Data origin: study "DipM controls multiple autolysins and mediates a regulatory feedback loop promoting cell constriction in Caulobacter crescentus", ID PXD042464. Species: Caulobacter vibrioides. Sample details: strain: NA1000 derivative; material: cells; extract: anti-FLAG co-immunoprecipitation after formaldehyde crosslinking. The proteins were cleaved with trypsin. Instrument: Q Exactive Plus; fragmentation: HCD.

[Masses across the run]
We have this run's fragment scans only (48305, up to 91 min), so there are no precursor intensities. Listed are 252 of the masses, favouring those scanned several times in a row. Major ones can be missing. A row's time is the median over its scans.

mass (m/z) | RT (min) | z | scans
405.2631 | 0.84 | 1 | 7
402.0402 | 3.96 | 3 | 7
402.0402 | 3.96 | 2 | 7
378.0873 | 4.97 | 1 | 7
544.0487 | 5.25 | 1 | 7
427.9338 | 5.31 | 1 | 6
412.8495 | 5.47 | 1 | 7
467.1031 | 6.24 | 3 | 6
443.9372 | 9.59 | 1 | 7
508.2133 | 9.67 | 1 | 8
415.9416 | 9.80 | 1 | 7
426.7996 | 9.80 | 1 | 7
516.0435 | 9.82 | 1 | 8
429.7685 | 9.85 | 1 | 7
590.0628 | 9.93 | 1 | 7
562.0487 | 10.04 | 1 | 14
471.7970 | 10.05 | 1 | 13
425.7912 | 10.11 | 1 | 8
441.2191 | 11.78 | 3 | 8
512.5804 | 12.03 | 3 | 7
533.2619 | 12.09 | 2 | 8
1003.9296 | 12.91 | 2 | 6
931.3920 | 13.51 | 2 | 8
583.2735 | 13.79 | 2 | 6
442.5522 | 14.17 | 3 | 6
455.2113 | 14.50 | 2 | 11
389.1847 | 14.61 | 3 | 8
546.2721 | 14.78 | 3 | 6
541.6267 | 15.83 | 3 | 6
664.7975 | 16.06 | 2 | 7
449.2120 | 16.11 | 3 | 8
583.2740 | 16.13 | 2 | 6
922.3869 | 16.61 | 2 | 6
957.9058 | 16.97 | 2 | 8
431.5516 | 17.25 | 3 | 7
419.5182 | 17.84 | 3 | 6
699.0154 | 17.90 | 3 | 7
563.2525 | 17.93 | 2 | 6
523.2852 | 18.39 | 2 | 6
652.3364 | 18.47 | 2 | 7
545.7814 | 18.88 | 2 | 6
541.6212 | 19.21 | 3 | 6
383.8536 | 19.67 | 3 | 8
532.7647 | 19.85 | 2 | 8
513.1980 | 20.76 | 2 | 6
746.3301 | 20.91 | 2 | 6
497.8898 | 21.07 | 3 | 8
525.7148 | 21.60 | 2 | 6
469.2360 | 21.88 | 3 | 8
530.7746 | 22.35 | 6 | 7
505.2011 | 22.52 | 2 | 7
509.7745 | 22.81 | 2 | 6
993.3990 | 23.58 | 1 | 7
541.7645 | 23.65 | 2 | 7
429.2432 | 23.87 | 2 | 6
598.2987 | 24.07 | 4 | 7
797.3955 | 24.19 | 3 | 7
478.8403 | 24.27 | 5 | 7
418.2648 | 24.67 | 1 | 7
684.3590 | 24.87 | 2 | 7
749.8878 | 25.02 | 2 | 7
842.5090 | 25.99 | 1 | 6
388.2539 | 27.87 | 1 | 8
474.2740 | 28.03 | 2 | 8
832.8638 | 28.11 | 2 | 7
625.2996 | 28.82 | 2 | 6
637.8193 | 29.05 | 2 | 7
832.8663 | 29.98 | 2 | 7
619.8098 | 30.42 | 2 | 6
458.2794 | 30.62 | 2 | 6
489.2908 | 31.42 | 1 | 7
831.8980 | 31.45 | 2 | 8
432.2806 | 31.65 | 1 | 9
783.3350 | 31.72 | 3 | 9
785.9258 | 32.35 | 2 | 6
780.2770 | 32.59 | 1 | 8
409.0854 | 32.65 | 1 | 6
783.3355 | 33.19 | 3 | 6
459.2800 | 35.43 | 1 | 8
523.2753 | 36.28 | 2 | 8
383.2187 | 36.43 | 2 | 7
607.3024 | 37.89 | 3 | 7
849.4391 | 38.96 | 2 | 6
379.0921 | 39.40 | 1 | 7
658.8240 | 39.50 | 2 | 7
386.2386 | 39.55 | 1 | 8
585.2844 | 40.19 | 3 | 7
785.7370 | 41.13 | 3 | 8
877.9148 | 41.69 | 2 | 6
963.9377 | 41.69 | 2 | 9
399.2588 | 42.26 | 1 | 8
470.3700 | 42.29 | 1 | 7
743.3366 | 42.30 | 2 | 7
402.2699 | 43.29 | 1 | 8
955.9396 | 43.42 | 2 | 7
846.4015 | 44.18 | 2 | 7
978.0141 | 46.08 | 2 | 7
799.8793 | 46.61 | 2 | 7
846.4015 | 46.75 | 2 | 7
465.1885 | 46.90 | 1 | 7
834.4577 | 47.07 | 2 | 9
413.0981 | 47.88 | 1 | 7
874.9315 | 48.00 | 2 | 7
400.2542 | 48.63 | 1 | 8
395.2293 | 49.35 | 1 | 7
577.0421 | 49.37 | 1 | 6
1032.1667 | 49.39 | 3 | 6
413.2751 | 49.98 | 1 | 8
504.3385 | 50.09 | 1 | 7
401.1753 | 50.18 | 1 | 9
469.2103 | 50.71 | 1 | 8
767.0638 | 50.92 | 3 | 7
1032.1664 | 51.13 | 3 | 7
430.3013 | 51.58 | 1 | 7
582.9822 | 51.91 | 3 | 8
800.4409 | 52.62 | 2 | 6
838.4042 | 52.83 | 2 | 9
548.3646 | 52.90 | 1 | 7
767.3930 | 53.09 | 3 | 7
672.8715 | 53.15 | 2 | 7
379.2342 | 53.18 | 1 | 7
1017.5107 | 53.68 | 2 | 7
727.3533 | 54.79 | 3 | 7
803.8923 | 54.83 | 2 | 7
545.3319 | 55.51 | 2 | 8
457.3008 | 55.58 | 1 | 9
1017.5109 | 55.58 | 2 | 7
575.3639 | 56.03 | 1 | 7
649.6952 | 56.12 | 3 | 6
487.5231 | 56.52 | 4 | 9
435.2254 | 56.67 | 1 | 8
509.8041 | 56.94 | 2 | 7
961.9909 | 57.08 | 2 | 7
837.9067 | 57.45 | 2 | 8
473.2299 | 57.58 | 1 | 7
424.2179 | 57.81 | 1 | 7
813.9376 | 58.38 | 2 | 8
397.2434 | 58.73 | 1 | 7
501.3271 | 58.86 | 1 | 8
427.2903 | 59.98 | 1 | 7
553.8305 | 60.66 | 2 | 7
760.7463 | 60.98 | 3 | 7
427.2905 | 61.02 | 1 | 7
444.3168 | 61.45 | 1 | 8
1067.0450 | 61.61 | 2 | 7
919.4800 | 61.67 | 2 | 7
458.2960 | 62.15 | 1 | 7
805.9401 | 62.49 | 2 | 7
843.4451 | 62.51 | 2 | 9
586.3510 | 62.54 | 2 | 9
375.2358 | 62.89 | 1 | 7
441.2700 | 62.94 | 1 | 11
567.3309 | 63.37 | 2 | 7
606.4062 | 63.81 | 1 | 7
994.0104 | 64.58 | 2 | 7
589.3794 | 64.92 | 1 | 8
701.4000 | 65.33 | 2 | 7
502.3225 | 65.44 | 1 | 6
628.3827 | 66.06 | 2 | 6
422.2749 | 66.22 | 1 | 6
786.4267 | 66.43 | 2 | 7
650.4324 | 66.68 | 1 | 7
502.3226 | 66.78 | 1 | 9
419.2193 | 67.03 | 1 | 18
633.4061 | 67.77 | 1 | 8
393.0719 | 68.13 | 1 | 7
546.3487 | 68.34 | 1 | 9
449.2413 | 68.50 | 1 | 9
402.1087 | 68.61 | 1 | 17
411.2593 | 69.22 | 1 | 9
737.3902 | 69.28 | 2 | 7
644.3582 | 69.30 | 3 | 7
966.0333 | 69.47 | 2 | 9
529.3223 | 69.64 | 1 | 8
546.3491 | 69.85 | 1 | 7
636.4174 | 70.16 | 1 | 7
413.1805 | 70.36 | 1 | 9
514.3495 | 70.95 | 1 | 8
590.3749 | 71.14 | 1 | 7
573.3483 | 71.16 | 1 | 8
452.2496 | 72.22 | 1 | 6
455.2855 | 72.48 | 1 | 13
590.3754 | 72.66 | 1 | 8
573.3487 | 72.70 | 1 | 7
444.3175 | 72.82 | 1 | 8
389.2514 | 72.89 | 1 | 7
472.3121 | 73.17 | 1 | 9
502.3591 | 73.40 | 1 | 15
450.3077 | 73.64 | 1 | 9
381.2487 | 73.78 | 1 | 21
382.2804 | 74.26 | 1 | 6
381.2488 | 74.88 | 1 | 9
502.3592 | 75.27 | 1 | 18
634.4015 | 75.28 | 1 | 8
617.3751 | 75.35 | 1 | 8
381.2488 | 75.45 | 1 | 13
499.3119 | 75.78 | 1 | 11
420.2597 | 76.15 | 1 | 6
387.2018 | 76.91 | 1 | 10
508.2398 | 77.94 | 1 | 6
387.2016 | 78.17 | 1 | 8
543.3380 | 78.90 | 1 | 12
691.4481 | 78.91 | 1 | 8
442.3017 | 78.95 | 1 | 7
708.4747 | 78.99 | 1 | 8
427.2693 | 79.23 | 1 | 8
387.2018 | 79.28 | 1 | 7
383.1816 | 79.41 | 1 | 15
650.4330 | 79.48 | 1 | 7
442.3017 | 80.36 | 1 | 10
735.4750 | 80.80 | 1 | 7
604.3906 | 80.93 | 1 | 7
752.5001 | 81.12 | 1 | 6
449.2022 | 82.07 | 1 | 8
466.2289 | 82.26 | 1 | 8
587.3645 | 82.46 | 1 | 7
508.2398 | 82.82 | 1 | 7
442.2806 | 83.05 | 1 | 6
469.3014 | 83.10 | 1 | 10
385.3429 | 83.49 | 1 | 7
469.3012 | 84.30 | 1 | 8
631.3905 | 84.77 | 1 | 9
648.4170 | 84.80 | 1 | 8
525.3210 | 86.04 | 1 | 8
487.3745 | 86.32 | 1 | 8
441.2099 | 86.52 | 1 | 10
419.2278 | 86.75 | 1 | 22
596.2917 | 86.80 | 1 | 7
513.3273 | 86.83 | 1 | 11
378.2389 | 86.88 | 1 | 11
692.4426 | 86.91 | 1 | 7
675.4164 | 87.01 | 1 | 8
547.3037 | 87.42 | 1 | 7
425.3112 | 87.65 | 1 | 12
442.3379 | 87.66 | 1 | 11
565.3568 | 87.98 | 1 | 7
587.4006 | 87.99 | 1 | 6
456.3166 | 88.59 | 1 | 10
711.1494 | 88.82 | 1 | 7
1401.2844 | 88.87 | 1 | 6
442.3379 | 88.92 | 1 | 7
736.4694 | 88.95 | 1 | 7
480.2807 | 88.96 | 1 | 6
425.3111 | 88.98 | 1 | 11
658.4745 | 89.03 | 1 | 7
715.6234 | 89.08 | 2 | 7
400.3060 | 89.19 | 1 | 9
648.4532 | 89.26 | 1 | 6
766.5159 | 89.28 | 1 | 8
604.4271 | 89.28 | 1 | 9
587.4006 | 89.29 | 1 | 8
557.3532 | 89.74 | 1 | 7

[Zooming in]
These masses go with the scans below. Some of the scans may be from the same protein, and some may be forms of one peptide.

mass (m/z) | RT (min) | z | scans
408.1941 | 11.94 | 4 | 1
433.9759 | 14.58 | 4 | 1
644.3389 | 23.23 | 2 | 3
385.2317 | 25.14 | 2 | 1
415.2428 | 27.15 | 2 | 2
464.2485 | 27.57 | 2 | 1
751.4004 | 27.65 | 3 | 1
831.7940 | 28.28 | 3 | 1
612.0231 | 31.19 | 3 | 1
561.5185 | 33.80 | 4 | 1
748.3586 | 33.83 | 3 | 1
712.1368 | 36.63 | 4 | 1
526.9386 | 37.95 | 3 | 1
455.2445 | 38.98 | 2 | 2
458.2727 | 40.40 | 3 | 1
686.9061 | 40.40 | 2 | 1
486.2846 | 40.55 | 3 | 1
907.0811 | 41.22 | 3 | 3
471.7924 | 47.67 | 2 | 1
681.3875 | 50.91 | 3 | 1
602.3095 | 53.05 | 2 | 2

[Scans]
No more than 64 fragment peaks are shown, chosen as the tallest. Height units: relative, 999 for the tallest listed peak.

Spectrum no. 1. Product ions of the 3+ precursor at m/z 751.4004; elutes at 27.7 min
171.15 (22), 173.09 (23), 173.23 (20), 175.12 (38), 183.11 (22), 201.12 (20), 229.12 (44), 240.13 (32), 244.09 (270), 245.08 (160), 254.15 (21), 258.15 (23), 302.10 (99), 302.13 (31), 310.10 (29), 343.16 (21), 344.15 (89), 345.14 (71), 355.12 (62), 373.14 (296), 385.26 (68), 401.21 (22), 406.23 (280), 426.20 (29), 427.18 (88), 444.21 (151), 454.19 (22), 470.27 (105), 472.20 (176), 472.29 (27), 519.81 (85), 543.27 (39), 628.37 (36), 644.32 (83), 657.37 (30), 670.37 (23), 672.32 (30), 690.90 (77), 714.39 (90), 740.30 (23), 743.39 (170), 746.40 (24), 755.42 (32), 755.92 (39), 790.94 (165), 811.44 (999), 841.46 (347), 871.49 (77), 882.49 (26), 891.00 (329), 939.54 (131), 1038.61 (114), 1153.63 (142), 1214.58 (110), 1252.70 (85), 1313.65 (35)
Top candidate: AGDEVVTAEKVDVKPGNASPLR
Match probability: 99%
Could also be: none
Labelled peaks: 173.09 internal TA | 175.12 y1 | 183.11 internal VT-H2O | 201.12 internal VT | 229.12 internal EV | 240.13 internal EK-H2O | 244.09 b3 | 245.08 internal DE | 258.15 internal EK | 302.10 internal GDE | 302.13 internal TAE | 344.15 internal DEV | 345.14 a4 | 355.12 b4-H2O | 373.14 b4 | 385.26 y3 | 406.23 y8 2+ | 444.21 a5 | 454.19 b5-H2O | 470.27 y9 2+ | 472.20 b5 | 472.29 y4 | 519.81 y10 2+ | 644.32 a7 | 657.37 y6 | 670.37 y19 3+ | 672.32 b7 | 690.90 y13 2+ | 714.39 y7 | 755.42 y14 2+ | 755.92 y14 2+ M+1 | 790.94 y15 2+ | 811.44 y8 | 841.46 y16 2+ | 882.49 y17-NH3 2+ | 891.00 y17 2+ | 939.54 y9 | 1038.61 y10 | 1153.63 y11 | 1214.58 b12 | 1252.70 y12 | 1313.65 b13

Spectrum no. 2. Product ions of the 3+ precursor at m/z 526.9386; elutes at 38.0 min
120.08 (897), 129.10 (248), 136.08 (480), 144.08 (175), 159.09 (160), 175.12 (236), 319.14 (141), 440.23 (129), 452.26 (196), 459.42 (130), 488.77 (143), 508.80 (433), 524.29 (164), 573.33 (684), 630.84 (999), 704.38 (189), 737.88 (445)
Top candidate: NGFDELYGARPLAR
Match probability: 90%
Could also be: none
Labelled peaks: 120.08 imm. F | 136.08 imm. Y | 144.08 a2 | 175.12 y1 | 319.14 b3 | 452.26 y8 2+ | 508.80 y9 2+ | 573.33 y10 2+ | 630.84 y11 2+ | 704.38 y12 2+

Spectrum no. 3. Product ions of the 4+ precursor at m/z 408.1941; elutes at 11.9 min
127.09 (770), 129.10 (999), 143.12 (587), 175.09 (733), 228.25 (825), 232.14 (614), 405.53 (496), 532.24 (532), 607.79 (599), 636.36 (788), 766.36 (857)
Top candidate: VAMNPVDHPHGGGEGR
Match probability: 80%
Could also be: none
Labelled peaks: 143.12 a2 | 232.14 y2 | 405.53 y12 3+ | 532.24 y6 | 607.79 y12 2+ | 766.36 y8

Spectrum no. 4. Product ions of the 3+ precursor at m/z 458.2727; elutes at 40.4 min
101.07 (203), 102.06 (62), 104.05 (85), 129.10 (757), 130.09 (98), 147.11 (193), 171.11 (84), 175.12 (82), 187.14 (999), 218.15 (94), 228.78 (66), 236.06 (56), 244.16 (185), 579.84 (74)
Top candidate: TIGVKEIESVVAK
Match probability: 90%
Could also be: none
Labelled peaks: 102.06 imm. E | 129.10 y1-H2O | 130.09 y1-NH3 | 147.11 y1 | 171.11 internal IG | 187.14 a2 | 218.15 y2 | 244.16 a3 | 579.84 y11 2+

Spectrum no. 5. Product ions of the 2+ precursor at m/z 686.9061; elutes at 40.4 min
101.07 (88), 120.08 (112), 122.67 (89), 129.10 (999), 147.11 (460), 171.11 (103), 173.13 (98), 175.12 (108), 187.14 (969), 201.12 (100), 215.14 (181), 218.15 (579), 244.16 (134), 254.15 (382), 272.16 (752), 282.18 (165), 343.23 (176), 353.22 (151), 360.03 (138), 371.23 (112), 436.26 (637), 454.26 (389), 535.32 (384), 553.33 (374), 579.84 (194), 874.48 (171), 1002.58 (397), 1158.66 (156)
The same neutral mass as scan 4, at another charge and at about the same time. Recurring here: scan 4's y1, y2 and y11 2+.
Top candidate: TIGVKEIESVVAK
Match probability: 99%
Could also be: none
Labelled peaks: 129.10 y1-H2O | 147.11 y1 | 171.11 internal IG | 187.14 a2 | 201.12 y2-NH3 | 215.14 b2 | 218.15 y2 | 244.16 a3 | 254.15 b3-H2O | 272.16 b3 | 343.23 a4 | 353.22 b4-H2O | 371.23 b4 | 579.84 y11 2+ | 874.48 y8 | 1002.58 y9 | 1158.66 y11

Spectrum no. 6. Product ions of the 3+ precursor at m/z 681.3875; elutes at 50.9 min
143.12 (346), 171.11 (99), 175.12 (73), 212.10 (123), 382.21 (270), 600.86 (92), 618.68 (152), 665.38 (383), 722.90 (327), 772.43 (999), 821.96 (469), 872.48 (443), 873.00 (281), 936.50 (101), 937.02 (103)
Top candidate: AVQTVVDEGLAYPVLVGRR
Match probability: 90%
Could also be: none
Labelled peaks: 143.12 a2 | 171.11 b2 | 175.12 y1 | 382.21 b4-H2O | 600.86 y11 2+ | 665.38 y12 2+ | 722.90 y13 2+ | 772.43 y14 2+ | 821.96 y15 2+ | 872.48 y16 2+

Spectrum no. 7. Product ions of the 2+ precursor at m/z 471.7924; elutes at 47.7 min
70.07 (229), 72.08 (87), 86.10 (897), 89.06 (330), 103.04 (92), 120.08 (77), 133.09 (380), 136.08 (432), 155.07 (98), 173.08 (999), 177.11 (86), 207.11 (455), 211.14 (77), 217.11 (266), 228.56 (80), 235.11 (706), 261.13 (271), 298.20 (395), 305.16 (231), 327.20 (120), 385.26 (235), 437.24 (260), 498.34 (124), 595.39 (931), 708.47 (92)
Top candidate: YALPIIPR
Match probability: 99%
Could also be: none
Labelled peaks: 70.07 imm. P | 86.10 imm. L/I | 136.08 imm. Y | 207.11 a2 | 211.14 internal LP | 235.11 b2 | 298.20 y5 2+ | 385.26 y3 | 498.34 y4 | 595.39 y5 | 708.47 y6

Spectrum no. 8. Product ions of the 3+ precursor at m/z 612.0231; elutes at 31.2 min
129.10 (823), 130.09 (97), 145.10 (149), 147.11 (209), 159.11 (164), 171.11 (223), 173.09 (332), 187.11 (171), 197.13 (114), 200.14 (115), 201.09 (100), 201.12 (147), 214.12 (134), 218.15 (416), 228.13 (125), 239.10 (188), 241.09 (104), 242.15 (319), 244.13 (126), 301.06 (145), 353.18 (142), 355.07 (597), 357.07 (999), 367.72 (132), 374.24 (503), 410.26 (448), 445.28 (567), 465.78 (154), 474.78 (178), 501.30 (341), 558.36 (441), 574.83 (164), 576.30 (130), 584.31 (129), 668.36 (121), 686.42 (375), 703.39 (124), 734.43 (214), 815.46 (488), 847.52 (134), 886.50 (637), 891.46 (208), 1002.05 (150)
Top candidate: LKLHGGQLTAEQIAGVAK
Match probability: 99%
Could also be: none
Labelled peaks: 129.10 y1-H2O | 130.09 y1-NH3 | 145.10 internal TA-CO | 147.11 y1 | 159.11 y3 2+ | 171.11 internal VA | 173.09 internal TA | 200.14 y2-H2O | 201.09 internal AE | 201.12 y2-NH3 | 218.15 y2 | 228.13 internal AGV | 242.15 internal QL | 367.72 b7 2+ | 374.24 y4 | 445.28 y5 | 465.78 b9-H2O 2+ | 474.78 b9 2+ | 501.30 b10-H2O 2+ | 558.36 y6 | 574.83 b11 2+ | 686.42 y7 | 734.43 b7 | 815.46 y8 | 847.52 b8 | 886.50 y9

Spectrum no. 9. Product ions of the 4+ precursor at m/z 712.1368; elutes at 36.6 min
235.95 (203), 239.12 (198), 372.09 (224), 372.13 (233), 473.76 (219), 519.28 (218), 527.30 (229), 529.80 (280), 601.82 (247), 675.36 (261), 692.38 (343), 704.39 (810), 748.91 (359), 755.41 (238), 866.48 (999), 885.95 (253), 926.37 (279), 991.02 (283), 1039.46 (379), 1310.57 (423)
Top candidate: AGLREPNKPIGSYLFSGPTGVGKTEAAK
Match probability: 90%
Could also be: none
Labelled peaks: 473.76 b9-NH3 2+ | 519.28 y5 | 527.30 b5 | 529.80 y11 2+ | 601.82 y13 2+ | 675.36 y14 2+ | 692.38 b13 2+ | 704.39 y7 | 748.91 b14 2+ | 866.48 b8 | 885.95 b17-NH3 2+

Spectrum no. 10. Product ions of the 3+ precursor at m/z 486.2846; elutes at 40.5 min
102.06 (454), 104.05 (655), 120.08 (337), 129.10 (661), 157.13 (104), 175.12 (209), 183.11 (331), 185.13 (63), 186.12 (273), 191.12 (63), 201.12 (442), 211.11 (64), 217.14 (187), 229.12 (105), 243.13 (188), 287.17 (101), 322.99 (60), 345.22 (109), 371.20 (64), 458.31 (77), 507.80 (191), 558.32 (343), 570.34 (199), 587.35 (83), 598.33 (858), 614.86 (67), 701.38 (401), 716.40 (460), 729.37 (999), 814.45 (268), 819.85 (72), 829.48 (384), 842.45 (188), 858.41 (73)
Top candidate: EVITGKIEELGLR
Match probability: 99%
Could also be: none
Labelled peaks: 102.06 a1 | 175.12 y1 | 201.12 a2 | 211.11 b2-H2O | 229.12 b2 | 287.17 internal TGK | 345.22 y3 | 458.31 y4 | 507.80 y9 2+ | 558.32 y10 2+ | 587.35 y5 | 614.86 y11 2+ | 716.40 y6 | 829.48 y7

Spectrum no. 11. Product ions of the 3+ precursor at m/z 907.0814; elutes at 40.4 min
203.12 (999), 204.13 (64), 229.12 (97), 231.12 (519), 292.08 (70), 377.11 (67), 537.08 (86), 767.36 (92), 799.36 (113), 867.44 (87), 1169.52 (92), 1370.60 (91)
Top candidate: MVLDTC[Carbamidomethyl]MATVGAVSNPDHM[Oxidation]NQNLGK
Match probability: 60%
Could also be: none
Labelled peaks: 203.12 a2 | 204.13 y2 | 229.12 internal LD | 231.12 b2 | 292.08 internal C[Carbamidomethyl]M | 799.36 y15 2+ | 1169.52 y10 | 1370.60 y12

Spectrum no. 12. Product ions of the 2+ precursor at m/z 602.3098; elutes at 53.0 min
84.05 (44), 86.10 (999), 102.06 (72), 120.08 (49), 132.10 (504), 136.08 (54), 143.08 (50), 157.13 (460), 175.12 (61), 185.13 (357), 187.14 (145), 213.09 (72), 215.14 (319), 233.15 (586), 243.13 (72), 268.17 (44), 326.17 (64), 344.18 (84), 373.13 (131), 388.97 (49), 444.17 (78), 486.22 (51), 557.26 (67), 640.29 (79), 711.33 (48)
Top candidate: ALDDAAATIETL
Match probability: 90%
Could also be: none
Labelled peaks: 84.05 imm. E-H2O | 86.10 imm. L/I | 102.06 imm. E | 132.10 y1 | 143.08 internal AA | 157.13 a2 | 185.13 b2 | 215.14 y2-H2O | 233.15 y2 | 243.13 internal IE | 344.18 y3-H2O | 373.13 internal DDAA | 486.22 b5 | 557.26 b6 | 711.33 b8-H2O

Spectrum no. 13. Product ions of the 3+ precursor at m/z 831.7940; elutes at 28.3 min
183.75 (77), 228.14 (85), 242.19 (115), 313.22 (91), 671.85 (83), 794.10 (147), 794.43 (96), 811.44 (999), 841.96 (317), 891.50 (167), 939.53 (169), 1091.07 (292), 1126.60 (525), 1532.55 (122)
Top candidate: LKAGDEVVTAEKVDVKPGNASPLR
Match probability: 60%
Could also be: none
Labelled peaks: 228.14 y4-NH3 2+ | 242.19 b2 | 313.22 b3 | 794.43 b8-H2O | 811.44 y8 | 841.96 b16 2+ | 939.53 y9 | 1091.07 y21 2+ | 1126.60 y22 2+

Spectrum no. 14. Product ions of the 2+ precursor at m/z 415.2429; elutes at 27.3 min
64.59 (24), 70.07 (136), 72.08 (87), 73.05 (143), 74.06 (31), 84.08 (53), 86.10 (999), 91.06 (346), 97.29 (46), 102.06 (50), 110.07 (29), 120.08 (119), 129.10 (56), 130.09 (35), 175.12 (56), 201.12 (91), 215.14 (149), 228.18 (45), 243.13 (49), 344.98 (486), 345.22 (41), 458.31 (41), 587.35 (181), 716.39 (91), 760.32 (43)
Against scan 10, the neutral mass is about 627.36 Da lighter. Recurring here: that scan's y1, y3, y4, y5 and y6.
Top candidate: IEELGLR
Match probability: 99%
Could also be: none
Labelled peaks: 86.10 imm. L/I | 102.06 imm. E | 175.12 y1 | 215.14 a2 | 243.13 b2 | 345.22 y3 | 458.31 y4 | 587.35 y5 | 716.39 y6

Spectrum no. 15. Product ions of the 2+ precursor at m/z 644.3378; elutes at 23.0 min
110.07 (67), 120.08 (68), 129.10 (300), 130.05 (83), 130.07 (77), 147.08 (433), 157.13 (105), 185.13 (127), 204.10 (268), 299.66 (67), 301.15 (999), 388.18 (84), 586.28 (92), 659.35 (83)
Top candidate: ALKQFNPTSPGQ
Match probability: 99%
Could also be: none
Labelled peaks: 120.08 imm. F | 130.05 y1-NH3 | 147.08 y1 | 157.13 a2 | 185.13 b2 | 204.10 y2 | 301.15 y3 | 586.28 y6

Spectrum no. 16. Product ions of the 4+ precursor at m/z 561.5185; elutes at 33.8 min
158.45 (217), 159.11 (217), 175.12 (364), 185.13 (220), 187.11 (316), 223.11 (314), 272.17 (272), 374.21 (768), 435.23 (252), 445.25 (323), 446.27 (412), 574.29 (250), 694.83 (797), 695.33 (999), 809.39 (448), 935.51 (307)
Top candidate: AAAEHFIDIRPMSDDEAAQR
Match probability: 90%
Could also be: none
Labelled peaks: 175.12 y1 | 374.21 y3 | 445.25 y4 | 574.29 y5 | 694.83 y12 2+ | 695.33 y12 2+ M+1

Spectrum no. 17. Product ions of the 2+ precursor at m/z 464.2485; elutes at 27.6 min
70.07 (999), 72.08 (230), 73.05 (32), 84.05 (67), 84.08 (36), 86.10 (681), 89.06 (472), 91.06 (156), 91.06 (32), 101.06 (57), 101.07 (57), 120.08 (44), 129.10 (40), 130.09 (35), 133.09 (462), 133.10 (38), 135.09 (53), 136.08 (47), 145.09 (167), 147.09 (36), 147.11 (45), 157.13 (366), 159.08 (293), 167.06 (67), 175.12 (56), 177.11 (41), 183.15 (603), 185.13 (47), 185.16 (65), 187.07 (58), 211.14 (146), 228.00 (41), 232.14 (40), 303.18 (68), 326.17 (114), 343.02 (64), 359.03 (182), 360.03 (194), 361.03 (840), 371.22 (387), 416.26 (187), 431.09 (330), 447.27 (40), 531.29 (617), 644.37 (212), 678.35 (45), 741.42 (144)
Top candidate: DAPIDLAGR
Match probability: 99%
Could also be: none
Labelled peaks: 70.07 imm. P | 86.10 imm. L/I | 157.13 internal LA-CO | 159.08 a2 | 175.12 y1 | 183.15 internal PI-CO | 185.13 internal LA | 187.07 b2 | 211.14 internal PI | 232.14 y2 | 303.18 y3 | 326.17 internal PID | 371.22 y7 2+ | 416.26 y4 | 531.29 y5 | 644.37 y6 | 678.35 b7-H2O | 741.42 y7

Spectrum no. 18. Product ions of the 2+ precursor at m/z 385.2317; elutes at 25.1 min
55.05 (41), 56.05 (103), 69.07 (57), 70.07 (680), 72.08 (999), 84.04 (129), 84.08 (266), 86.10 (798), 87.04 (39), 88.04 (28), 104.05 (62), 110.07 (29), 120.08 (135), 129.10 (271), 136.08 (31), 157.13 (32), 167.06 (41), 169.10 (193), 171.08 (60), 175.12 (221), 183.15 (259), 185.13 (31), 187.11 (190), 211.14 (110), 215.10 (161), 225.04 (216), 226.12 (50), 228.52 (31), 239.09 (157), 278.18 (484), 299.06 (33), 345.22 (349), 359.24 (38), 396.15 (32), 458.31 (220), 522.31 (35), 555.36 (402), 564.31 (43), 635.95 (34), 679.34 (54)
Top candidate: VDPLIGR
Match probability: 95%
Could also be: none
Labelled peaks: 70.07 imm. P | 72.08 imm. V | 86.10 imm. L/I | 88.04 imm. D | 175.12 y1 | 183.15 internal PL-CO | 187.11 a2 | 211.14 internal PL | 215.10 b2 | 278.18 y5 2+ | 345.22 y3 | 458.31 y4 | 555.36 y5

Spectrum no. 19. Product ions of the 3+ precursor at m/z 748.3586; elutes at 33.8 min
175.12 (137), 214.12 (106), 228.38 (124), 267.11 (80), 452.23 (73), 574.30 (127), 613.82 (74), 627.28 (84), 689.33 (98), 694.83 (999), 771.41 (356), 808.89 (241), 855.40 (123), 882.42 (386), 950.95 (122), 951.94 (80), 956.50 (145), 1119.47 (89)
The same neutral mass as scan 16, at another charge and at about the same time. Recurring here: scan 16's y1, y5 and y12 2+.
Top candidate: AAAEHFIDIRPMSDDEAAQR
Match probability: 90%
Could also be: none
Labelled peaks: 175.12 y1 | 214.12 b3 | 267.11 internal EH | 574.30 y5 | 627.28 b6 | 689.33 y6 | 694.83 y12 2+ | 808.89 y14 2+ | 855.40 b8 | 882.42 y15 2+ | 950.95 y16 2+ | 1119.47 y10

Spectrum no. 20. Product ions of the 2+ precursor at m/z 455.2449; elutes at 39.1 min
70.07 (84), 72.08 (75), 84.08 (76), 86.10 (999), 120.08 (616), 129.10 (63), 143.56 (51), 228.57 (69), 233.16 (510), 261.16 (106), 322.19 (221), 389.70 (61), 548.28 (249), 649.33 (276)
Top candidate: LFTPEFR
Match probability: 98%
Could also be: none
Labelled peaks: 70.07 imm. P | 86.10 imm. L/I | 120.08 imm. F | 233.16 a2 | 261.16 b2 | 322.19 y2 | 389.70 y6-H2O 2+ | 548.28 y4 | 649.33 y5

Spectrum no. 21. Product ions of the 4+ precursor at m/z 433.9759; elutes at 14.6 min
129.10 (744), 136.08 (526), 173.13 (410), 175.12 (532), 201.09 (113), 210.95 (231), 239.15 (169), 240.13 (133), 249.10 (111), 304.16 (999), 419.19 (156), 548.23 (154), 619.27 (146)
Top candidate: KQPVKVAYAEAEDER
Match probability: 90%
Could also be: none
Labelled peaks: 136.08 imm. Y | 175.12 y1 | 201.09 internal AE | 239.15 b2-H2O | 240.13 b2-NH3 | 304.16 y2 | 419.19 y3 | 548.23 y4 | 619.27 y5

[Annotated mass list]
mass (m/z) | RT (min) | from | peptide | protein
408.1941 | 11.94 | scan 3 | VAMNPVDHPHGGGEGR (uncertain) | rplB, if the peptide is right
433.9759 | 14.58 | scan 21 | KQPVKVAYAEAEDER | NADP-dependent malic enzyme (A0A0H3CCV7)
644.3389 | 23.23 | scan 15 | ALKQFNPTSPGQ | rplB
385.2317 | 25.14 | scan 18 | VDPLIGR | clpA
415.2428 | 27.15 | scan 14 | IEELGLR | NADP-dependent malic enzyme (A0A0H3CCV7)
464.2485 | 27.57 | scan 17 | DAPIDLAGR | protein O-GlcNAc transferase (A0A0H3C799)
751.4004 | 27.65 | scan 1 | AGDEVVTAEKVDVKPGNASPLR | rplB
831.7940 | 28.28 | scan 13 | LKAGDEVVTAEKVDVKPGNASPLR (uncertain) | rplB, if the peptide is right
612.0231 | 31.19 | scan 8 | LKLHGGQLTAEQIAGVAK | PadR-family transcriptional regulator (A0A0H3CG28)
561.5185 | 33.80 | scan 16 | AAAEHFIDIRPMSDDEAAQR | protein O-GlcNAc transferase (A0A0H3C799)
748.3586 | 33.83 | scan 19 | AAAEHFIDIRPMSDDEAAQR | protein O-GlcNAc transferase (A0A0H3C799)
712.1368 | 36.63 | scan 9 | AGLREPNKPIGSYLFSGPTGVGKTEAAK | clpA
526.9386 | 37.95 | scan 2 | NGFDELYGARPLAR | clpA
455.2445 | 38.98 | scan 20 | LFTPEFR | clpA
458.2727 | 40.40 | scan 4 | TIGVKEIESVVAK | clpA
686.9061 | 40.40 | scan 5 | TIGVKEIESVVAK | clpA
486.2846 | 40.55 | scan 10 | EVITGKIEELGLR | NADP-dependent malic enzyme (A0A0H3CCV7)
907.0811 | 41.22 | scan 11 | MVLDTC[Carbamidomethyl]MATVGAVSNPDHM[Oxidation]NQNLGK (uncertain) | rplB, if the peptide is right
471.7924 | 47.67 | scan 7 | YALPIIPR | NADP-dependent malic enzyme (A0A0H3CCV7)
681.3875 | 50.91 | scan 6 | AVQTVVDEGLAYPVLVGRR | NADP-dependent malic enzyme (A0A0H3CCV7)
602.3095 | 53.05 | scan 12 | ALDDAAATIETL | PadR-family transcriptional regulator (A0A0H3CG28)

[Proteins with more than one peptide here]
- Scans 1 and 15: 2 peptides of Large ribosomal subunit protein uL2 (rplB, B8H4D7). These scans cover residues 2-13 and 112-133 of its 279 residues. Scans 3, 11 and 13 may belong here too.
- Scans 2, 4, 5, 9, 18 and 20: 5 peptides of ATP-dependent clp protease ATP-binding subunit ClpA (clpA, A0A0H3C9D6). These scans cover residues 197-203, 432-444, 491-518, 647-653 and 705-718 of its 776 residues.
- Scans 6, 7, 10, 14 and 21: 5 peptides of NADP-dependent malic enzyme (CCNA_02704, A0A0H3CCV7). These scans cover residues 439-453, 457-488 and 564-571 of its 758 residues.
- Scans 8 and 12: 2 peptides of PadR-family transcriptional regulator (CCNA_03805, A0A0H3CG28). These scans cover residues 163-192 of its 192 residues.
- Scans 16, 17 and 19: 2 peptides of protein O-GlcNAc transferase (CCNA_01164, A0A0H3C799). These scans cover residues 241-249 and 302-321 of its 672 residues.